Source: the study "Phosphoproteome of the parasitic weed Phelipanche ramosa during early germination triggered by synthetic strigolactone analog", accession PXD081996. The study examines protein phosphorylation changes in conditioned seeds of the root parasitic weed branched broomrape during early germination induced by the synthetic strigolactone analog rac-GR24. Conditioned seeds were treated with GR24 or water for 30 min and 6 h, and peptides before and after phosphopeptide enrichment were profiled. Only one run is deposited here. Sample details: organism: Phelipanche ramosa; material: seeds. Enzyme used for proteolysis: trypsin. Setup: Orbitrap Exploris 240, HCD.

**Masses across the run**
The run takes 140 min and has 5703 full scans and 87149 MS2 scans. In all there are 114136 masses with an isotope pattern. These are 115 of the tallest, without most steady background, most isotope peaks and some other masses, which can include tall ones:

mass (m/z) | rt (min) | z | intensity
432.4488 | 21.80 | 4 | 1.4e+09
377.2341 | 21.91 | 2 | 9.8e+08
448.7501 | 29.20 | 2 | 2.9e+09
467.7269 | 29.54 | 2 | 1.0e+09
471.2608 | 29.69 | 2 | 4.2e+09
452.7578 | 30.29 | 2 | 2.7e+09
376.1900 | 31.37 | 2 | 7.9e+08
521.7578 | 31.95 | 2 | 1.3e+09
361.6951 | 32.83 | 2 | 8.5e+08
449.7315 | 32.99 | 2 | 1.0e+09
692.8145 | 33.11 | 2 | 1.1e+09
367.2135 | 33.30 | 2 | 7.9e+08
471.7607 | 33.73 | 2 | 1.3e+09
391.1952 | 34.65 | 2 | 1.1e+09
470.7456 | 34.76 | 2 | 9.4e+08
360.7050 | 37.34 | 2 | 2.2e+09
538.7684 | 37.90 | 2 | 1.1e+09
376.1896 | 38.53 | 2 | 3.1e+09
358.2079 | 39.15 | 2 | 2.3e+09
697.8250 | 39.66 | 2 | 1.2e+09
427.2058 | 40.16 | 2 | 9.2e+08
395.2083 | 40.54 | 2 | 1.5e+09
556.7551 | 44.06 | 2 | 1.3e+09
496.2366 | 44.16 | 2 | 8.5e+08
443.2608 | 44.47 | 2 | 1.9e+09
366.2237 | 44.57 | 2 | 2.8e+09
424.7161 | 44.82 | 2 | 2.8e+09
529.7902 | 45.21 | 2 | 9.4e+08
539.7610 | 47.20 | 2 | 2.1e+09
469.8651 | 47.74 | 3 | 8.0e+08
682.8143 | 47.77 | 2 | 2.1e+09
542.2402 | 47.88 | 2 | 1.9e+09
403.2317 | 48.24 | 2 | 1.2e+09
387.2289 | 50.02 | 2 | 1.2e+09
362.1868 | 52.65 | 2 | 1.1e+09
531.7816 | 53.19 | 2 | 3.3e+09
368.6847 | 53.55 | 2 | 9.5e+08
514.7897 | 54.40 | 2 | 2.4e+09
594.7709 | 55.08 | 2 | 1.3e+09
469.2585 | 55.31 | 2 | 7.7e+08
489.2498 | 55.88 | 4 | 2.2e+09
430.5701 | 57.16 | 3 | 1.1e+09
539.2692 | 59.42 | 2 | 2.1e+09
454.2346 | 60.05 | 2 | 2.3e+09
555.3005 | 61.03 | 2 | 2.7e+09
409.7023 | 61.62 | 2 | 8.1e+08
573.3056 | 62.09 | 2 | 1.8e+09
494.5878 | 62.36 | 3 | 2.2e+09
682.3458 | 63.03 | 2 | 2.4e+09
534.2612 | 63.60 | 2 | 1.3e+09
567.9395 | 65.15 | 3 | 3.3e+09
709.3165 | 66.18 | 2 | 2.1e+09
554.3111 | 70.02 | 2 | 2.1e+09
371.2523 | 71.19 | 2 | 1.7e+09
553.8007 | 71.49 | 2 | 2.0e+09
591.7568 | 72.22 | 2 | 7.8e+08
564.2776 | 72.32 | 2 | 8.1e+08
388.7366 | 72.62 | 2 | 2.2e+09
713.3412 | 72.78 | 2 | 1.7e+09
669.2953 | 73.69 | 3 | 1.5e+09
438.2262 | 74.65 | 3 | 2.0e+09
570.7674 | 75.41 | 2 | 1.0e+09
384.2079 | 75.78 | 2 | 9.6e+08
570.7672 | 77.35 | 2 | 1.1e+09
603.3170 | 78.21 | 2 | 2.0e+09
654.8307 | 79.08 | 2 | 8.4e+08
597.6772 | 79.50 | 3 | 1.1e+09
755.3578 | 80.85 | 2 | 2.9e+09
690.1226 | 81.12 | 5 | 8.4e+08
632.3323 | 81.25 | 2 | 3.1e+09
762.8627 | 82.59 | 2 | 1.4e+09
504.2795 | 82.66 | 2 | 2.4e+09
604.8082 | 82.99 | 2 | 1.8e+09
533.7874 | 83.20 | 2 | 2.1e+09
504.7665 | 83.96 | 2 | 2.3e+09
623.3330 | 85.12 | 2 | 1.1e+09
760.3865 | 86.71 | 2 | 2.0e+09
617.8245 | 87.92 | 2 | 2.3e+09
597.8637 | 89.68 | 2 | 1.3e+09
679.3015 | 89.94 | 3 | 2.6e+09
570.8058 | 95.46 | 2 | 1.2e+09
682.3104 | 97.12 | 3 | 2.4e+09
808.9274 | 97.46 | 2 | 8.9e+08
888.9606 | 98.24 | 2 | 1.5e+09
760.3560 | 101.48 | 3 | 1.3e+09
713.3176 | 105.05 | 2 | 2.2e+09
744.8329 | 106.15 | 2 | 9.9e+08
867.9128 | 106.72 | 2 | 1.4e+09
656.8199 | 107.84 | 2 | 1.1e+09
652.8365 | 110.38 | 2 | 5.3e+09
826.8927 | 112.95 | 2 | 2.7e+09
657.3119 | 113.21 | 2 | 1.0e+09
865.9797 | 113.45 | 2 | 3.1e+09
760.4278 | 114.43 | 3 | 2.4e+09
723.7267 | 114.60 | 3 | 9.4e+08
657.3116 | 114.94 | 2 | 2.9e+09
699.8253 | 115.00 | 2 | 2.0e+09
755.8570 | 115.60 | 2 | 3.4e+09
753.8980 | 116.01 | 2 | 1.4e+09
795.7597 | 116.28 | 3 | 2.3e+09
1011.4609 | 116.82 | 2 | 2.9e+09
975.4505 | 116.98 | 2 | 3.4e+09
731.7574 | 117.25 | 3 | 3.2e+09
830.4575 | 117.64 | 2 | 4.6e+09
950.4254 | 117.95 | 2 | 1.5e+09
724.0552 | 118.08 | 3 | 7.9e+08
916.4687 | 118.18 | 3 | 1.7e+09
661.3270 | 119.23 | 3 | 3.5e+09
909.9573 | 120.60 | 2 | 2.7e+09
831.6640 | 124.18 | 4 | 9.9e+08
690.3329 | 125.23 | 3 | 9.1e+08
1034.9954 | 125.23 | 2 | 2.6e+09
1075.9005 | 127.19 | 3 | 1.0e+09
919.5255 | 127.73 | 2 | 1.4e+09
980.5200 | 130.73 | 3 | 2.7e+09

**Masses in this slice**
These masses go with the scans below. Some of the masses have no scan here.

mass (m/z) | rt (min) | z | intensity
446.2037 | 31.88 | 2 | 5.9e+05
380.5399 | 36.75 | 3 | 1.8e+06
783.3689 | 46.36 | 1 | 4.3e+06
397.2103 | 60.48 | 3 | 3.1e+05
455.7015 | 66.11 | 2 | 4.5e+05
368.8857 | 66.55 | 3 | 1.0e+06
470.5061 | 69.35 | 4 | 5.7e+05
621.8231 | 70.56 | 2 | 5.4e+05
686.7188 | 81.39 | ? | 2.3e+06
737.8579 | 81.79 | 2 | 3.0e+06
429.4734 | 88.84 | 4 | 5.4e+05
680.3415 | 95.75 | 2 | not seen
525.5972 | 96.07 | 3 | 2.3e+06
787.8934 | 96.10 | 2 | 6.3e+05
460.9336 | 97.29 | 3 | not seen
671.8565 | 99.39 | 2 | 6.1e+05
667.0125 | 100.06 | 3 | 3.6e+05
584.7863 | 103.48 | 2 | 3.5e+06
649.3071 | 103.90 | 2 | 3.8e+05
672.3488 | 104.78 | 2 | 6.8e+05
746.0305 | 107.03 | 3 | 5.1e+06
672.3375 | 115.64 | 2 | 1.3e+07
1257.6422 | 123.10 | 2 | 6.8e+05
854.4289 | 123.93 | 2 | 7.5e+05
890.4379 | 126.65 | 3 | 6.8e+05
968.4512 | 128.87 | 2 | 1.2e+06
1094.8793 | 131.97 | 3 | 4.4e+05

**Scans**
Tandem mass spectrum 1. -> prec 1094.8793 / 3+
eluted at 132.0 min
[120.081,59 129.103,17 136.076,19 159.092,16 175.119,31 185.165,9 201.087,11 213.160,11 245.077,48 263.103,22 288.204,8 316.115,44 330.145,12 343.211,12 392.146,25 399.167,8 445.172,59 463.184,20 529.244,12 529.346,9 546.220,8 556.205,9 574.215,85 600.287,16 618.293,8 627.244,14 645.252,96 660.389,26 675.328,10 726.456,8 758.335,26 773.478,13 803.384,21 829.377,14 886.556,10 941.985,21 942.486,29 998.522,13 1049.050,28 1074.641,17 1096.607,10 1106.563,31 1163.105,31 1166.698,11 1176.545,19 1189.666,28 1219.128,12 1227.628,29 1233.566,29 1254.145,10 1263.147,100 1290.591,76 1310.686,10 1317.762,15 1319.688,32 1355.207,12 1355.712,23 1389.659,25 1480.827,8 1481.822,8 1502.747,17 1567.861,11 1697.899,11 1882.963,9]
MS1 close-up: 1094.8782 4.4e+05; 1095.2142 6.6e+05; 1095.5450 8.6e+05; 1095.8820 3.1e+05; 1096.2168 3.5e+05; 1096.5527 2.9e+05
What each peak is:
175.119	y1 +R
288.204	y2 +L
529.346	y4 +QL
660.389	y5 +M
773.478	y6 +I
886.556	y7 +L
1074.641	y9 +ST
1189.666	y10 +D
1317.762	y11 +K
1480.827	y12 +Y
1567.861	y13 +S
1882.963	y16 +GEE
941.985	y16++
998.522	y17++ +L
1049.050	y18++ +T
1106.563	y19++ +D
1163.105	y20++ +L
1227.628	y21++ +E
1263.147	y22++ +A
1319.688	y23++ +I
1355.207	y24++ +A
330.145	b3 +(pyro)-QAF
445.172	b4 +D
574.215	b5 +E
645.252	b6 +A
758.335	b7 +I
829.377	b8 +A
1254.145	y22-H2O++
1310.686	y23-H2O++
556.205	b5-H2O
627.244	b6-H2O
546.220	a5
201.087	EA internal
245.077	DE internal
263.103	FD internal
316.115	DEA internal
392.146	FDE internal
463.184	AFDE internal
120.081	F immonium
136.076	Y immonium
942.486	y16++ M+1
1355.712	y24++ M+1
1481.822	y12 M+1
Peptide: (pyro)-QAFDEAIAELDTLGEESYKDSTLIMQLLR 99%

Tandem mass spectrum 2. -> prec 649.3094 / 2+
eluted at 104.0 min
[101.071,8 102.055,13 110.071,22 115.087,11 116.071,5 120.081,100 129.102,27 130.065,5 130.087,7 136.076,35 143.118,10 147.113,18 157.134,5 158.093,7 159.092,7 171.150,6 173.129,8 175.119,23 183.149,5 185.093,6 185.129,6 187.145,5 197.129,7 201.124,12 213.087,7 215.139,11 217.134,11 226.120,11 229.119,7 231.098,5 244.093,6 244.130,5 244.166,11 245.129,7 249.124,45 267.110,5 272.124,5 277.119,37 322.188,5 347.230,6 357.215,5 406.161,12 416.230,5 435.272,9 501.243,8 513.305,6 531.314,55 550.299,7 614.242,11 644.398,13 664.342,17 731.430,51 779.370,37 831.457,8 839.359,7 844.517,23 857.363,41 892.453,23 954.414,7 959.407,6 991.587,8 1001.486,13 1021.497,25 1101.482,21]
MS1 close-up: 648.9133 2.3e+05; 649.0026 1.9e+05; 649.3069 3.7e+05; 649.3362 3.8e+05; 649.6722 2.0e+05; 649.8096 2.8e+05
What each peak is:
175.119	y1 +R
322.188	y2 +F
435.272	y3 +L
550.299	y4 +D
664.342	y5 +N
779.370	y6 +N(deam)
892.453	y7 +L
1021.497	y8 +E
277.119	b2 +FE
406.161	b3 +E
158.093	y1-NH3
959.407	b8-NH3
249.124	a2
102.055	E immonium
120.081	F immonium
Peptide: FEELN(deam)NDLFR 98%

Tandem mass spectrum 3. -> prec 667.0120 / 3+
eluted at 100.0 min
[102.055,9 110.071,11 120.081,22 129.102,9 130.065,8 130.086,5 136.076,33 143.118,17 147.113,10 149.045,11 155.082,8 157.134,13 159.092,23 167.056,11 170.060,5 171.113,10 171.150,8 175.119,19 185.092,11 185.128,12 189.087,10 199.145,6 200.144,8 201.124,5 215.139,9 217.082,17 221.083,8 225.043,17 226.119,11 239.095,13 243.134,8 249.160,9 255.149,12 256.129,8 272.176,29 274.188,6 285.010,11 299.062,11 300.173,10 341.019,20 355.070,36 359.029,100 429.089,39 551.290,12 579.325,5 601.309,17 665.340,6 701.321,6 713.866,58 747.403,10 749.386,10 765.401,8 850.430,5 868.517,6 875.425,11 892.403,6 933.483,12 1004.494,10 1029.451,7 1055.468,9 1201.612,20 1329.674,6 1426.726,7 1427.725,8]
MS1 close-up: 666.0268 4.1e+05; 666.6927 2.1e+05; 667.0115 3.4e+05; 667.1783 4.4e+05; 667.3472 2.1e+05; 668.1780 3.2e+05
What each peak is:
175.119	y1 +R
579.325	y4 +YQL
765.401	y5 +W
1201.612	y9
601.309	y9++
1329.674	y11 +GA
665.340	y11++
1426.726	y12 +P
713.866	y12++
749.386	y13++ +A
850.430	y15++ +TT
300.173	b2 +WL
272.176	a2
226.119	APG internal
110.071	H immonium
136.076	Y immonium
159.092	W immonium
1427.725	y12 M+1
Peptide: WLTTAPGAPTTHWYQLR 95%

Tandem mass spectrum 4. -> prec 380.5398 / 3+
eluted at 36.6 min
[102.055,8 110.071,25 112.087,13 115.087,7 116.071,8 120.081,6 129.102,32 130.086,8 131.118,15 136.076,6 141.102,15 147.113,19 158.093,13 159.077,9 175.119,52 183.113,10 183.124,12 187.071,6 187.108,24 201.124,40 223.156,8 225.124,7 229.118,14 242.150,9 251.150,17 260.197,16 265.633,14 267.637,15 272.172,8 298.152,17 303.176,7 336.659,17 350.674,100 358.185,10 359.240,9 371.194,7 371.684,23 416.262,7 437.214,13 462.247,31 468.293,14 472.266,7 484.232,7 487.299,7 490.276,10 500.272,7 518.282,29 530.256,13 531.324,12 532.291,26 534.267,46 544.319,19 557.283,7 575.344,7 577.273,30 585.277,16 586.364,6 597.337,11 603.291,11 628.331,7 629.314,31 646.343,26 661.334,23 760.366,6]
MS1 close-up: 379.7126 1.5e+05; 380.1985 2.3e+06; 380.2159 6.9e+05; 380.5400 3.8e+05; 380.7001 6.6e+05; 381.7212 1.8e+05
What each peak is:
175.119	y1 +R
437.214	y3 +FD
534.267	y4 +P
267.637	y4++
760.366	y6 +PE
251.150	b2 +HL
303.176	b5++ +KPE
158.093	y1-NH3
371.684	y6-H2O++
223.156	a2
102.055	E immonium
110.071	H immonium
112.087	R-NH3 immonium
120.081	F immonium
Peptide: HLKPEPFDR via the M+1 peak 98%

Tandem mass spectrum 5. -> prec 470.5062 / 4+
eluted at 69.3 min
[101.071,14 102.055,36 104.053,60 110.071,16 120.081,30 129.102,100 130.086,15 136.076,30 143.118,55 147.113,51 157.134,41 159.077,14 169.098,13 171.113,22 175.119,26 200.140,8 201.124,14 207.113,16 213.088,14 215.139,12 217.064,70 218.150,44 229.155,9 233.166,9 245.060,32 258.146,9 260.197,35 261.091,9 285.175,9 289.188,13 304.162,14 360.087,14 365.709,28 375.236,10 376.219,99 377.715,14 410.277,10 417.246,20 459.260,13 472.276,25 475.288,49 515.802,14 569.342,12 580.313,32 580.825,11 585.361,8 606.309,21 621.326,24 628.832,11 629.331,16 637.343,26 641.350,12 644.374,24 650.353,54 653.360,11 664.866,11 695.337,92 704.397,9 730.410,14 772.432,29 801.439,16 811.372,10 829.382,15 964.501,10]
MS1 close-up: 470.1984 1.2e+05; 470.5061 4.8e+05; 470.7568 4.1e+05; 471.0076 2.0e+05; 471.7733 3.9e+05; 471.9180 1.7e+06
What each peak is:
147.113	y1 +K
218.150	y2 +A
289.188	y3 +A
376.219	y4 +S
475.288	y5 +V
621.326	b5
459.260	b8++ +KPA
515.802	b9++ +L
637.343	b11++ +Q(deam)N
129.102	y1-H2O
130.086	y1-NH3
200.140	y2-H2O
201.124	y2-NH3
628.832	b11-NH3++
258.146	VSA internal
410.277	KPAL internal
102.055	E immonium
104.053	M immonium
136.076	Y immonium
629.331	b11-NH3++ M+1
Peptide: KYTEVKPALQ(deam)NMVSAAK 50% or KYTEVKPALQN(deam)MVSAAK 40%

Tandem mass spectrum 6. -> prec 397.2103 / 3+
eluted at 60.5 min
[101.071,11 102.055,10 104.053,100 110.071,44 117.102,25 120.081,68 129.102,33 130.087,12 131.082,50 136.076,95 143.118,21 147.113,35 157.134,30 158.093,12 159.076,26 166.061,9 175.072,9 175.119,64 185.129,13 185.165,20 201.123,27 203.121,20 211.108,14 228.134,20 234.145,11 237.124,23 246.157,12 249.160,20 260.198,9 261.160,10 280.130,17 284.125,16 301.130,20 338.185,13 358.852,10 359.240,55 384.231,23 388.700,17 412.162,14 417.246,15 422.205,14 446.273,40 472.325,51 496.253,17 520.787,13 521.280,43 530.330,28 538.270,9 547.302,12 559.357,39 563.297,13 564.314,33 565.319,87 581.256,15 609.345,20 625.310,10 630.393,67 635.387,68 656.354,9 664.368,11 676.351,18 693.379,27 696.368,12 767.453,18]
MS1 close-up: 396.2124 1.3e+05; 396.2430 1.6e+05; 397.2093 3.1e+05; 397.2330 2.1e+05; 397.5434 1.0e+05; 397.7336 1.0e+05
What each peak is:
175.119	y1 +R
246.157	y2 +A
359.240	y3 +L
446.273	y4 +S
559.357	y5 +L
630.393	y6 +A
767.453	y7 +H
384.231	y7++
158.093	y1-NH3
520.787	y9-H2O++
521.280	y9-NH3++
101.071	Q immonium
104.053	M immonium
110.071	H immonium
136.076	Y immonium
Peptide: MQYHALSLAR 99%

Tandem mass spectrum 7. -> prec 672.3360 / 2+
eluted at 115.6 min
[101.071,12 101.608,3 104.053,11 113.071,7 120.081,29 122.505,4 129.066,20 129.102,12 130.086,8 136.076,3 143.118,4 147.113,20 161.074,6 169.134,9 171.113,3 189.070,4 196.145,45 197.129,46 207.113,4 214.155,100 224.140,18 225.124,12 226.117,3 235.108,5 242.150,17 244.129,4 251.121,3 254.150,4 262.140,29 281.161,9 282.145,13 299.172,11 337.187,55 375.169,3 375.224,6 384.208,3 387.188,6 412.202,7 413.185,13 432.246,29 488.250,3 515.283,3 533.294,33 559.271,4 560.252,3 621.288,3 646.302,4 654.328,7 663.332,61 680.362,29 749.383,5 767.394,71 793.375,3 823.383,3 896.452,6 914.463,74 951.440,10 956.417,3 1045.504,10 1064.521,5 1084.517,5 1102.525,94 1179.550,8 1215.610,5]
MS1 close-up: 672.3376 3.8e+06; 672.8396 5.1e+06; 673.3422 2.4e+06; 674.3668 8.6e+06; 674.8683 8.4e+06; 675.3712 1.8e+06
What each peak is:
147.113	y1 +K
262.140	y2 +N(deam)
375.224	y3 +L
432.246	y4 +G
533.294	y5 +T
680.362	y6 +F
767.394	y7 +S
914.463	y8 +F
1045.504	y9 +M
1102.525	y10 +G
1215.610	y11 +I
242.150	b2 +QI
299.172	b3 +G
129.102	y1-H2O
130.086	y1-NH3
244.129	y2-H2O
515.283	y5-H2O
749.383	y7-H2O
896.452	y8-H2O
1084.517	y10-H2O
224.140	b2-H2O
225.124	b2-NH3
281.161	b3-H2O
282.145	b3-NH3
412.202	b4-H2O
413.185	b4-NH3
559.271	b5-H2O
560.252	b5-NH3
646.302	b6-H2O
793.375	b7-H2O
951.440	b9-H2O
1064.521	b10-H2O
1179.550	b11-H2O
101.071	a1
214.155	a2
663.332	precursor-H2O++
143.118	IG-CO internal
161.074	GM-CO internal
171.113	IG internal
189.070	GM internal
207.113	FS-CO internal
235.108	FS internal
387.188	TGLN(deam) internal
104.053	M immonium
120.081	F immonium
Peptide: QIGMFSFTGLN(deam)K 99%

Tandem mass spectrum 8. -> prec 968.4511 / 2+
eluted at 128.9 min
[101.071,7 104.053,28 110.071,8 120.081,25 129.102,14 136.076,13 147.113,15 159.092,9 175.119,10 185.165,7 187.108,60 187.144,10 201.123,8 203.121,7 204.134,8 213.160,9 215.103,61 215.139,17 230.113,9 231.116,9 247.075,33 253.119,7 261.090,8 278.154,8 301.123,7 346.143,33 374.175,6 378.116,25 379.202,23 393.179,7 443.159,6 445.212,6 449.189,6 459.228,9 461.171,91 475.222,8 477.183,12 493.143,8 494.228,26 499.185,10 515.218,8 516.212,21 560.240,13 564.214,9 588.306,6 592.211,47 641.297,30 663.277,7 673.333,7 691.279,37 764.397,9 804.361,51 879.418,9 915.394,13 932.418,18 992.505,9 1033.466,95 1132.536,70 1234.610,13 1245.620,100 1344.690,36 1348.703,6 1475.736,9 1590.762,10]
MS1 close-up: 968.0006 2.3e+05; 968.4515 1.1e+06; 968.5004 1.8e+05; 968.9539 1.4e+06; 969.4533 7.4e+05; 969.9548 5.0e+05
What each peak is:
147.113	y1 +K
278.154	y2 +M
379.202	y3 +T
494.228	y4 +D
641.297	y5 +F
932.418	y7 +QY
1033.466	y8 +T
1245.620	y10 +LV
1344.690	y11 +V
1475.736	y12 +M
1590.762	y13 +D
215.103	b2 +DV
346.143	b3 +M
461.171	b4 +D
592.211	b5 +M
691.279	b6 +V
804.361	b7 +L
1132.536	b10 +VTQ
129.102	y1-H2O
915.394	y7-NH3
443.159	b4-H2O
187.108	a2
564.214	a5
185.165	VL-CO internal
201.123	VT internal
203.121	VM-CO internal
213.160	VL internal
230.113	TQ internal
231.116	VM internal
247.075	MD internal
378.116	MDM internal
393.179	TQY internal
459.228	DMVL internal
477.183	VMDM internal
101.071	Q immonium
104.053	M immonium
120.081	F immonium
136.076	Y immonium
Peptide: DVMDMVLVTQYFDTMK 99%
Another precursor seems to contribute: TLMELLNQLDGFDQLGK, 2+, precursor 968.01. Ions: y2 204.134, b2 215.139, b4 475.222, b5 588.306, y7 764.397, y8 879.418, y9 992.505, y11 1234.610

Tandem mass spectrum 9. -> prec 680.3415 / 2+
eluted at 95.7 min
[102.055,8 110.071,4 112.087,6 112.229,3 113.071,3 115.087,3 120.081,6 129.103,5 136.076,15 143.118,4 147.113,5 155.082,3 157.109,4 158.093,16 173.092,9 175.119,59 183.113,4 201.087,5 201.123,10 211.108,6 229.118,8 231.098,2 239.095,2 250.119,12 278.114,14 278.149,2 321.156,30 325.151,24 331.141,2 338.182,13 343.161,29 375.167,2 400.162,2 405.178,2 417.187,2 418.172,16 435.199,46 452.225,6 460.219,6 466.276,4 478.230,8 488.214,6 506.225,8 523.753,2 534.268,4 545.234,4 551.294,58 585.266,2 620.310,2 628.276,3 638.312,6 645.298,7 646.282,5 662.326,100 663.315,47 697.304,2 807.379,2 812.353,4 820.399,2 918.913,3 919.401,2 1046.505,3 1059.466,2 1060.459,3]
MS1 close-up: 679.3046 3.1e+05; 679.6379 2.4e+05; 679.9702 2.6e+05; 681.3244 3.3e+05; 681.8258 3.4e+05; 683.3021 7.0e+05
What each peak is: none
Peptide: unknown

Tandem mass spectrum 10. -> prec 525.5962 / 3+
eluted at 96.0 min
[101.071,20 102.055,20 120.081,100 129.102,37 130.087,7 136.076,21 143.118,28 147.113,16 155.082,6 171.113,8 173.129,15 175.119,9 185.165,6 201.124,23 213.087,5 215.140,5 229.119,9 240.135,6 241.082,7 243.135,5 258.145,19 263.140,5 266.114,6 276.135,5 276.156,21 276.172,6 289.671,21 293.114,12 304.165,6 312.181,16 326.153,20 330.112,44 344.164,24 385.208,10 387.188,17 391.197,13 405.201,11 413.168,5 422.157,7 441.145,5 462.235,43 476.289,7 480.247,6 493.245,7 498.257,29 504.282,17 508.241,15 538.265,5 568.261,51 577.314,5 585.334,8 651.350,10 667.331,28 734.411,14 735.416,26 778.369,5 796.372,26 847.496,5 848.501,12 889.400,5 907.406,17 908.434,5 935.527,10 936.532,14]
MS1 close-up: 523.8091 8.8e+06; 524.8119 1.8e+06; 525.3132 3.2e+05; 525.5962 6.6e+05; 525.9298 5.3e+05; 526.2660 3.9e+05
What each peak is:
147.113	y1 +K
276.156	y2 +E
405.201	y3 +E
568.261	y4 +Y
667.331	y5 +V
796.372	y6 +E
276.172	b2 +FK
391.197	b3 +D
504.282	b4 +I
651.350	b5 +F
129.102	y1-H2O
130.087	y1-NH3
258.145	y2-H2O
387.188	y3-H2O
778.369	y6-H2O
907.406	y7-NH3
476.289	a4
422.157	YEE internal
101.071	Q immonium
102.055	E immonium
120.081	F immonium
136.076	Y immonium
Peptide: FKDIFQEVYEEK 99%

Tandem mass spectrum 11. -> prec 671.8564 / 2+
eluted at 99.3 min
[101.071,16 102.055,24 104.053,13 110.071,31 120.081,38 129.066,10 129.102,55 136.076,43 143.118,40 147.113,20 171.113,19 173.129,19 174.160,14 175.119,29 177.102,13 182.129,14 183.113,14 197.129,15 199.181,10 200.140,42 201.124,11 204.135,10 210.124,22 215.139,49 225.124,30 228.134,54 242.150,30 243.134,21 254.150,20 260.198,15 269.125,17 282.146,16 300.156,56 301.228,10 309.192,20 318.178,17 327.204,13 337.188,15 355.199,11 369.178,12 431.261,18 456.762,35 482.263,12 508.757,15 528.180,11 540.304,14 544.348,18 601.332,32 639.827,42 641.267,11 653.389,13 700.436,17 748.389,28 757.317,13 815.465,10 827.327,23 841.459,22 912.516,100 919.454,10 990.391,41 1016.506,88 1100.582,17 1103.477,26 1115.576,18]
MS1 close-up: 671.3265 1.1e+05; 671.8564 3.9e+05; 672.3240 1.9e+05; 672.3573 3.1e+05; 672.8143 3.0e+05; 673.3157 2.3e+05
What each peak is:
147.113	y1 +K
204.135	y2 +G
318.178	y3 +N
431.261	y4 +I
544.348	y5 +L
700.436	y7 +GV
815.465	y8 +D
912.516	y9 +P
456.762	y9++
1100.582	y11 +GM
243.134	b2 +EL
300.156	b3 +G
129.102	y1-H2O
225.124	b2-H2O
282.146	b3-H2O
102.055	a1
215.139	a2
369.178	PDGV internal
482.263	PDGVL internal
104.053	M immonium
Peptide: ELGMPDGVLINGK 99%

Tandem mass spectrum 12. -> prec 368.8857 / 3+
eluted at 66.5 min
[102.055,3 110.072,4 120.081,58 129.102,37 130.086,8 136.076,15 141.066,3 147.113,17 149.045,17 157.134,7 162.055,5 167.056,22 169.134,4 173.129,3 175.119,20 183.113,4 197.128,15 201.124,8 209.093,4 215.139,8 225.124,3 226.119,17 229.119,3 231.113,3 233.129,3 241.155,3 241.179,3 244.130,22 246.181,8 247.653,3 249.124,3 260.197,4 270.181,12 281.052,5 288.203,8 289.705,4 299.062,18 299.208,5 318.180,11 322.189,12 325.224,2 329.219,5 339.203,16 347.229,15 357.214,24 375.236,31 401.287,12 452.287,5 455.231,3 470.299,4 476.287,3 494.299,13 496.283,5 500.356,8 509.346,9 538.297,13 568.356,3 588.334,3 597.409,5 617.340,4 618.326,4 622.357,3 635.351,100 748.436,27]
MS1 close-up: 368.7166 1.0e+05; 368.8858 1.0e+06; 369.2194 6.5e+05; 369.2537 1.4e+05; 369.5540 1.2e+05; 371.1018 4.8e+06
What each peak is:
175.119	y1 +R
288.203	y2 +I
375.236	y3 +S
538.297	y4 +Y
635.351	y5 +P
318.180	y5++
748.436	y6 +L
496.283	y8++ +DK
229.119	b2 +ID
357.214	b3 +K
470.299	b4 +L
617.340	y5-H2O
618.326	y5-NH3
339.203	b3-H2O
452.287	b4-H2O
201.124	a2
329.219	a3
244.130	DK internal
136.076	Y immonium
Peptide: IDKLPYSIR 99%

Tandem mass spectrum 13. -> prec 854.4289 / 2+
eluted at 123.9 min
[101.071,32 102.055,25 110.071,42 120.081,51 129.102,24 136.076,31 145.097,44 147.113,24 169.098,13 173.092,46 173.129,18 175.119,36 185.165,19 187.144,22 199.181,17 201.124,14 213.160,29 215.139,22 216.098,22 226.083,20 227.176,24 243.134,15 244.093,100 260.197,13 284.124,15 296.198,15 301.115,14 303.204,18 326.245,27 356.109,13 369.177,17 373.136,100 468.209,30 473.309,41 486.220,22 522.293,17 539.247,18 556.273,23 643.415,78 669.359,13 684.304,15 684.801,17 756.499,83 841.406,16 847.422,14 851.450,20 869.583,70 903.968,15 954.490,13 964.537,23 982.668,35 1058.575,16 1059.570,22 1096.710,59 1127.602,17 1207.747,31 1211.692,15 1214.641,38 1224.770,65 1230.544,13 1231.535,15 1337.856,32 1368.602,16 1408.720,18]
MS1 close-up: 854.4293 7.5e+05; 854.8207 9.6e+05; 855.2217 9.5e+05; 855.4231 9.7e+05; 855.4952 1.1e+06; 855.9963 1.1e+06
What each peak is:
147.113	y1 +K
260.197	y2 +L
522.293	y4 +FD
851.450	y7 +DTL
964.537	y8 +L
1127.602	y9 +Y
1214.641	y10 +S
173.092	b2 +TA
129.102	y1-H2O
145.097	a2
120.081	F immonium
136.076	Y immonium
Peptide: TASSFSYLDTLFDLK 99%

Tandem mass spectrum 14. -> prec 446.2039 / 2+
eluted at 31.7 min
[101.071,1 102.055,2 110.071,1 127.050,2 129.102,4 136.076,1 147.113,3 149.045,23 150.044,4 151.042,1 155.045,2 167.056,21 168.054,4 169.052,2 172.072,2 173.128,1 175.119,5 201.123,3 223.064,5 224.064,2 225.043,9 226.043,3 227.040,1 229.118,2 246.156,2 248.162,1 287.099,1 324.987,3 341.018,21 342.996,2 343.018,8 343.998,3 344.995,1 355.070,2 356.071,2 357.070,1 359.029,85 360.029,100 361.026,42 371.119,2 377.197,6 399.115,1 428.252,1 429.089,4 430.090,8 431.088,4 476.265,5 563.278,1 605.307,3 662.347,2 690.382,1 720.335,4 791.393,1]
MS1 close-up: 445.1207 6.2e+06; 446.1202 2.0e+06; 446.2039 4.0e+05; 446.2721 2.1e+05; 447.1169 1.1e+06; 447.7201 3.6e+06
What each peak is:
175.119	y1 +R
246.156	y2 +A
377.197	y3 +M
476.265	y4 +V
605.307	y5 +E
720.335	y6 +D
172.072	b2 +GN
287.099	b3 +D
155.045	b2-NH3
399.115	b4-NH3
102.055	E immonium
Peptide: GNDEVMAR 90%

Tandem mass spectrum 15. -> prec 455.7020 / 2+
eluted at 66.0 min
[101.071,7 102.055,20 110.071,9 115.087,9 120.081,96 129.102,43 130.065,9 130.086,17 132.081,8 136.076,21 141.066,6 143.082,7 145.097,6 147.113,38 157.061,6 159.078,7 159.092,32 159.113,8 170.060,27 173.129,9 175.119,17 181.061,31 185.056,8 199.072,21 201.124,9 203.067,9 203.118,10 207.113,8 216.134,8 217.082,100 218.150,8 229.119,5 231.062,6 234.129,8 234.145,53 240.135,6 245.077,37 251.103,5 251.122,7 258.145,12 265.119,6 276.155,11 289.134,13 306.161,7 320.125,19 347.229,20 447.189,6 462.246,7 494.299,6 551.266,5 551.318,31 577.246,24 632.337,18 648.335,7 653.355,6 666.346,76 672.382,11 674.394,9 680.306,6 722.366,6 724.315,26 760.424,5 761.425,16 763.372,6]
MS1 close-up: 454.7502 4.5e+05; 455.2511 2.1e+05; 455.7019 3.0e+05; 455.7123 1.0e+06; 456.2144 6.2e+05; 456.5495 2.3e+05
What each peak is:
147.113	y1 +K
276.155	y2 +E
577.246	y5 +GED
724.315	y6 +F
129.102	y1-H2O
130.086	y1-NH3
258.145	y2-H2O
306.161	a2
447.189	precursor-NH3++
102.055	E immonium
120.081	F immonium
159.092	W immonium
Peptide: WFGEDEK 95%

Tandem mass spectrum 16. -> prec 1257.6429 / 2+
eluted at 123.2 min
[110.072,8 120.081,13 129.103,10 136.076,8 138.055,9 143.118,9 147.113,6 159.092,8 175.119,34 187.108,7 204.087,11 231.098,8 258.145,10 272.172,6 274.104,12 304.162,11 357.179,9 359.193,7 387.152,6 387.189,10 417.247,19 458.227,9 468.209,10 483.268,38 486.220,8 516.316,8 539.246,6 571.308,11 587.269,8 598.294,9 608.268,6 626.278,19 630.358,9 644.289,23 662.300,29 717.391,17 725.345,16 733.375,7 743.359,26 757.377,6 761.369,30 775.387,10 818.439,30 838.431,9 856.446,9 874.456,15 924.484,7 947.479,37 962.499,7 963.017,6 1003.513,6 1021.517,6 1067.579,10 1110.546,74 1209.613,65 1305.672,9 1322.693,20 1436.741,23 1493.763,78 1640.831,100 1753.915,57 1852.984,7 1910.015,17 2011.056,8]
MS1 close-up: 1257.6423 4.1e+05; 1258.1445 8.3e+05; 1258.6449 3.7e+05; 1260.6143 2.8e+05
What each peak is: none
Peptide: unknown

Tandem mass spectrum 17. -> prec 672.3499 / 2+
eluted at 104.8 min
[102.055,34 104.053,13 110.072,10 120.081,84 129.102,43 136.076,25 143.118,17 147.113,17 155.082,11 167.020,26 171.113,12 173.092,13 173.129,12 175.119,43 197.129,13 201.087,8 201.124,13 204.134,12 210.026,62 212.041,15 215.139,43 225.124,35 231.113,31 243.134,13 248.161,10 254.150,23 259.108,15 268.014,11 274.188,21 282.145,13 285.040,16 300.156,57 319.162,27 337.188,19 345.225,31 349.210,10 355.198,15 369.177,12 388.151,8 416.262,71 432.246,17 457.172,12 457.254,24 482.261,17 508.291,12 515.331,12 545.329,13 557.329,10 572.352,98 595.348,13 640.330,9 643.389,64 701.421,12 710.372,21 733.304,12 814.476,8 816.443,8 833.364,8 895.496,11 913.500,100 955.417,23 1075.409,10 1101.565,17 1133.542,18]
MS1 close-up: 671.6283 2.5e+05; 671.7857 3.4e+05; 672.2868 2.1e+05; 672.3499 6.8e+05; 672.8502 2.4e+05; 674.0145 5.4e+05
Compared with scan 11, this peptide measures about 0.99 Da heavier. Recurring here: scan 11's b2, b3, y1 and y2. Moved by the same mass: that scan's y3 to 319.162, y4 to 432.246, y5 to 545.329, y7 to 701.421, y8 to 816.443.
What each peak is:
147.113	y1 +K
204.134	y2 +G
319.162	y3 +N(deam)
432.246	y4 +I
545.329	y5 +L
701.421	y7 +GV
816.443	y8 +D
913.500	y9 +P
457.254	y9++
1101.565	y11 +GM
243.134	b2 +EL
300.156	b3 +G
129.102	y1-H2O
895.496	y9-H2O
225.124	b2-H2O
282.145	b3-H2O
102.055	a1
215.139	a2
369.177	PDGV internal
482.261	PDGVL internal
595.348	PDGVLI internal
104.053	M immonium
Peptide: ELGMPDGVLIN(deam)GK 99%

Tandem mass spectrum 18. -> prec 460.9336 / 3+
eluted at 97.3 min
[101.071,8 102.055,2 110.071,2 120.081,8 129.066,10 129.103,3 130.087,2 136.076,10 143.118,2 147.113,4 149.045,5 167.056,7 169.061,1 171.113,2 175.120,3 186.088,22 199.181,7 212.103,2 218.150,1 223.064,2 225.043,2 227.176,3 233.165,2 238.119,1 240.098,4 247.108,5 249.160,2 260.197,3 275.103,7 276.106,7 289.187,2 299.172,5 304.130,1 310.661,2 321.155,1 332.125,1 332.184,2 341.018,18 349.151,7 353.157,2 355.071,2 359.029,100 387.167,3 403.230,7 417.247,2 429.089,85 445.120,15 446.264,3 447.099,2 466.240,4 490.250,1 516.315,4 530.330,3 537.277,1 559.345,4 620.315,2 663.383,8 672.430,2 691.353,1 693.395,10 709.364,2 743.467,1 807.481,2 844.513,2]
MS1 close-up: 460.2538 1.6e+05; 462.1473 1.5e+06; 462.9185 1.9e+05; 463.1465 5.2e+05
What each peak is:
147.113	y1 +K
260.197	y2 +I
446.264	y4 +GE
559.345	y5 +L
672.430	y6 +L
743.467	y7 +A
844.513	y8 +T
353.157	b3 +HTN
466.240	b4 +I
537.277	b5 +A
709.364	b7 +TA
129.103	y1-H2O
130.087	y1-NH3
620.315	b6-H2O
310.661	b6-H2O++
691.353	b7-H2O
102.055	E immonium
110.071	H immonium
Peptide: HTNIATALLGEIK 90%

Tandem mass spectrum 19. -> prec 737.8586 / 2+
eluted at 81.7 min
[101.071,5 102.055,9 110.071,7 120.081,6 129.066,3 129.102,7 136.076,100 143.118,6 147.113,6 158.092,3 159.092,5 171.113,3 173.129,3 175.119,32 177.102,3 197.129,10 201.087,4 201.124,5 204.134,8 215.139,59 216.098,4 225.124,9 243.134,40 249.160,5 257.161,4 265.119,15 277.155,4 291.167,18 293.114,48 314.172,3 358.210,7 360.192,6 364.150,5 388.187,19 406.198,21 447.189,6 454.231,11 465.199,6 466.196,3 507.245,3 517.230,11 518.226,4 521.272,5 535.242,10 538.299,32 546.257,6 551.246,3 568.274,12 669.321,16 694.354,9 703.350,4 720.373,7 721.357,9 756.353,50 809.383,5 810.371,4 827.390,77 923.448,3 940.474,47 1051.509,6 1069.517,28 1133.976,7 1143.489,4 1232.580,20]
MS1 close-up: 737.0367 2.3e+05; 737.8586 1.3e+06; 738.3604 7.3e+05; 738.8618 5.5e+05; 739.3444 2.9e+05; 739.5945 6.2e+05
What each peak is:
147.113	y1 +K
204.134	y2 +G
291.167	y3 +S
454.231	y4 +Y
568.274	y5 +N
669.321	y6 +T
756.353	y7 +S
827.390	y8 +A
940.474	y9 +L
1069.517	y10 +E
1232.580	y11 +Y
243.134	b2 +EL
406.198	b3 +Y
535.242	b4 +E
129.102	y1-H2O
551.246	y5-NH3
809.383	y8-H2O
810.371	y8-NH3
923.448	y9-NH3
1051.509	y10-H2O
225.124	b2-H2O
388.187	b3-H2O
517.230	b4-H2O
102.055	a1
215.139	a2
507.245	a4
216.098	TN internal
249.160	LY-CO internal
265.119	YE-CO internal
277.155	LY internal
293.114	YE internal
314.172	ELA internal
466.196	STNY internal
136.076	Y immonium
Peptide: ELYELASTNYSGK 99%

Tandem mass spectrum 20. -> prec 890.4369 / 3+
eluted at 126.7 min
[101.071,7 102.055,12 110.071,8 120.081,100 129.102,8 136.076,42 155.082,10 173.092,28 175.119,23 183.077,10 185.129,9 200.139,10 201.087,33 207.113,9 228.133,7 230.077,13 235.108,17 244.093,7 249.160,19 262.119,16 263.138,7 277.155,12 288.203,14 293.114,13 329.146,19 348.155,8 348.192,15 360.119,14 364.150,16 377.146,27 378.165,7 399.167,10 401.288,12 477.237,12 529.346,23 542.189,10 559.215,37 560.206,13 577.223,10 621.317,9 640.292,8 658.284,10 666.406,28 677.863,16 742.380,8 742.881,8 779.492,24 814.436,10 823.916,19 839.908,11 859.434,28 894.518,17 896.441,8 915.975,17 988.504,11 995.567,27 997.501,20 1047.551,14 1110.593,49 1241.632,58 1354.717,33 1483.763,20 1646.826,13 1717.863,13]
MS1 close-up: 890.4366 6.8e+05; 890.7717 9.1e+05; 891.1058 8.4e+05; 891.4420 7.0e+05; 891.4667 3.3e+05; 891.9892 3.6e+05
What each peak is:
175.119	y1 +R
288.203	y2 +I
401.288	y3 +I
529.346	y4 +Q
666.406	y5 +H
779.492	y6 +L
894.518	y7 +D
995.567	y8 +T
1110.593	y9 +D
1241.632	y10 +M
621.317	y10++
1354.717	y11 +L
677.863	y11++
1483.763	y12 +E
742.380	y12++
1646.826	y13 +Y
823.916	y13++
1717.863	y14 +A
859.434	y14++
915.975	y15++ +I
997.501	y16++ +Y
201.087	b2 +EA
348.155	b3 +F
577.223	b5 +ND
988.504	y16-H2O++
183.077	b2-H2O
559.215	b5-H2O
658.284	b6-H2O
102.055	a1
173.092	a2
185.129	IA internal
207.113	AY-CO internal
230.077	ND internal
235.108	AY internal
249.160	YI-CO internal
262.119	FN internal
263.138	VY internal
277.155	YI internal
293.114	YE internal
329.146	NDV internal
348.192	YIA internal
364.150	AYE internal
377.146	FND internal
378.165	DVY internal
477.237	IAYE internal
101.071	Q immonium
110.071	H immonium
120.081	F immonium
136.076	Y immonium
742.881	y12++ M+1
Peptide: EAFNDVYIAYELMDTDLHQIIR 99%

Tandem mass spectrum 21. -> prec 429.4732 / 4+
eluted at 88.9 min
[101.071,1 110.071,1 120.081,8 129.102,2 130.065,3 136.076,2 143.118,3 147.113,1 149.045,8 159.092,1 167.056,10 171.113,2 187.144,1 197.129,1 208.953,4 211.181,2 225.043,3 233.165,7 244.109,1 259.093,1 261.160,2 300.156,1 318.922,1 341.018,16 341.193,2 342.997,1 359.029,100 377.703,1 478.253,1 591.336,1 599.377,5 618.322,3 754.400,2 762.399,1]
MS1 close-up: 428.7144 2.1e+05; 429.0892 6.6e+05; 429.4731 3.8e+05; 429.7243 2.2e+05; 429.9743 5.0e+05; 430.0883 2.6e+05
What each peak is:
147.113	y1 +K
341.193	y3 +HG
478.253	y4 +H
591.336	y5 +L
754.400	y6 +Y
377.703	y6++
261.160	b2 +FL
129.102	y1-H2O
233.165	a2
101.071	Q immonium
110.071	H immonium
120.081	F immonium
136.076	Y immonium
159.092	W immonium
Peptide: FLGWQDTLYLHHGK 90%

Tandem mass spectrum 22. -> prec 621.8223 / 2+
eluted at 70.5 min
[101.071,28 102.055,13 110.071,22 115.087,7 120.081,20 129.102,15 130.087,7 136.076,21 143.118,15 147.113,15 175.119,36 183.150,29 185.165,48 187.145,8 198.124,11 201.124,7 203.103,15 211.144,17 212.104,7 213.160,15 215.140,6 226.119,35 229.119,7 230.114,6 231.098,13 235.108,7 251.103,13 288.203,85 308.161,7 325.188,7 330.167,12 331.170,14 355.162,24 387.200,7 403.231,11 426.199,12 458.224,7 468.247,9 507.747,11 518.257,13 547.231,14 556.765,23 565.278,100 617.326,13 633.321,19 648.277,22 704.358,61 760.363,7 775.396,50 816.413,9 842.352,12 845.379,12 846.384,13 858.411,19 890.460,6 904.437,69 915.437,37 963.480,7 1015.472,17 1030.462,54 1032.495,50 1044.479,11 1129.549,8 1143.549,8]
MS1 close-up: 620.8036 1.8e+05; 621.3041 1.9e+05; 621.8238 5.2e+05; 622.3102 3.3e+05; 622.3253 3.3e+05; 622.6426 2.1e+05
What each peak is:
175.119	y1 +R
288.203	y2 +L
403.231	y3 +D
518.257	y4 +D
617.326	y5 +V
704.358	y6 +S
775.396	y7 +A
904.437	y8 +E
1032.495	y9 +Q
1129.549	y10 +P
565.278	y10++
211.144	b2 +LP
468.247	b4 +QE
1015.472	y9-NH3
507.747	y9-H2O++
556.765	y10-NH3++
183.150	a2
198.124	PQ-CO internal
201.124	DL-CO internal
226.119	PQ internal
229.119	DL internal
355.162	PQE internal
426.199	PQEA internal
101.071	Q immonium
102.055	E immonium
Peptide: LPQEASVDDLR 99%

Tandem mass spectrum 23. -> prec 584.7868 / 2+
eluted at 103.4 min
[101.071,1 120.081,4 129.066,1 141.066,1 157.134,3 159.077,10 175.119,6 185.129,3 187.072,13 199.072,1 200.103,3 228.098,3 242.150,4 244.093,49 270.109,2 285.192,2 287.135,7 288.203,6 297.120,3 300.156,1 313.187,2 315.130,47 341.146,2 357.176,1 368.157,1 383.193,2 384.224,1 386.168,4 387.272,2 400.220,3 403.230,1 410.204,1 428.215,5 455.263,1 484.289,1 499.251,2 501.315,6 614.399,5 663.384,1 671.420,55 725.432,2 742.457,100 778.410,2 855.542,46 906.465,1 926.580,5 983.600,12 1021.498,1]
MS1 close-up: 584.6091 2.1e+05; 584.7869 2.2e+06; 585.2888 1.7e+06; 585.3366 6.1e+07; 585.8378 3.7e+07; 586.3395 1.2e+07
What each peak is:
175.119	y1 +R
288.203	y2 +I
403.230	y3 +D
663.384	y5 +FI
778.410	y6 +D
906.465	y7 +Q
1021.498	y8 +D
101.071	Q immonium
120.081	F immonium
Peptide: FDQDFIDIR 90%

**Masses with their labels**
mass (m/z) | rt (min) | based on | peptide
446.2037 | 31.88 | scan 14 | GNDEVMAR
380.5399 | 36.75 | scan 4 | HLKPEPFDR via the M+1 peak
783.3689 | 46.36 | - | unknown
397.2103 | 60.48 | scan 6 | MQYHALSLAR
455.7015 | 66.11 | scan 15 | WFGEDEK
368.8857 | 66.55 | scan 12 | IDKLPYSIR
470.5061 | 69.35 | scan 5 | KYTEVKPALQ(deam)NMVSAAK (uncertain)
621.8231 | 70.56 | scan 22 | LPQEASVDDLR
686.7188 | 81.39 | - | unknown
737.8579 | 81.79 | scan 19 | ELYELASTNYSGK
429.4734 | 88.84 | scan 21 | FLGWQDTLYLHHGK
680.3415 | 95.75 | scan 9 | unknown
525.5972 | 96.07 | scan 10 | FKDIFQEVYEEK
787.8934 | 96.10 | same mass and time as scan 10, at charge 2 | FKDIFQEVYEEK
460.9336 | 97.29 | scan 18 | HTNIATALLGEIK
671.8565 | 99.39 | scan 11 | ELGMPDGVLINGK
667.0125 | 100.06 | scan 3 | WLTTAPGAPTTHWYQLR
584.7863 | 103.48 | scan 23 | FDQDFIDIR
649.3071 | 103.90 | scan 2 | FEELN(deam)NDLFR
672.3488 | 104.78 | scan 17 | ELGMPDGVLIN(deam)GK
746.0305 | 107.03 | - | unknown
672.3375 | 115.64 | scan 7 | QIGMFSFTGLN(deam)K
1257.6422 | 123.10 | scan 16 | unknown
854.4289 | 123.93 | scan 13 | TASSFSYLDTLFDLK
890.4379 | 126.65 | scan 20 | EAFNDVYIAYELMDTDLHQIIR
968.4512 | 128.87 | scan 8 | DVMDMVLVTQYFDTMK
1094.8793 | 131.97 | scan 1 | (pyro)-QAFDEAIAELDTLGEESYKDSTLIMQLLR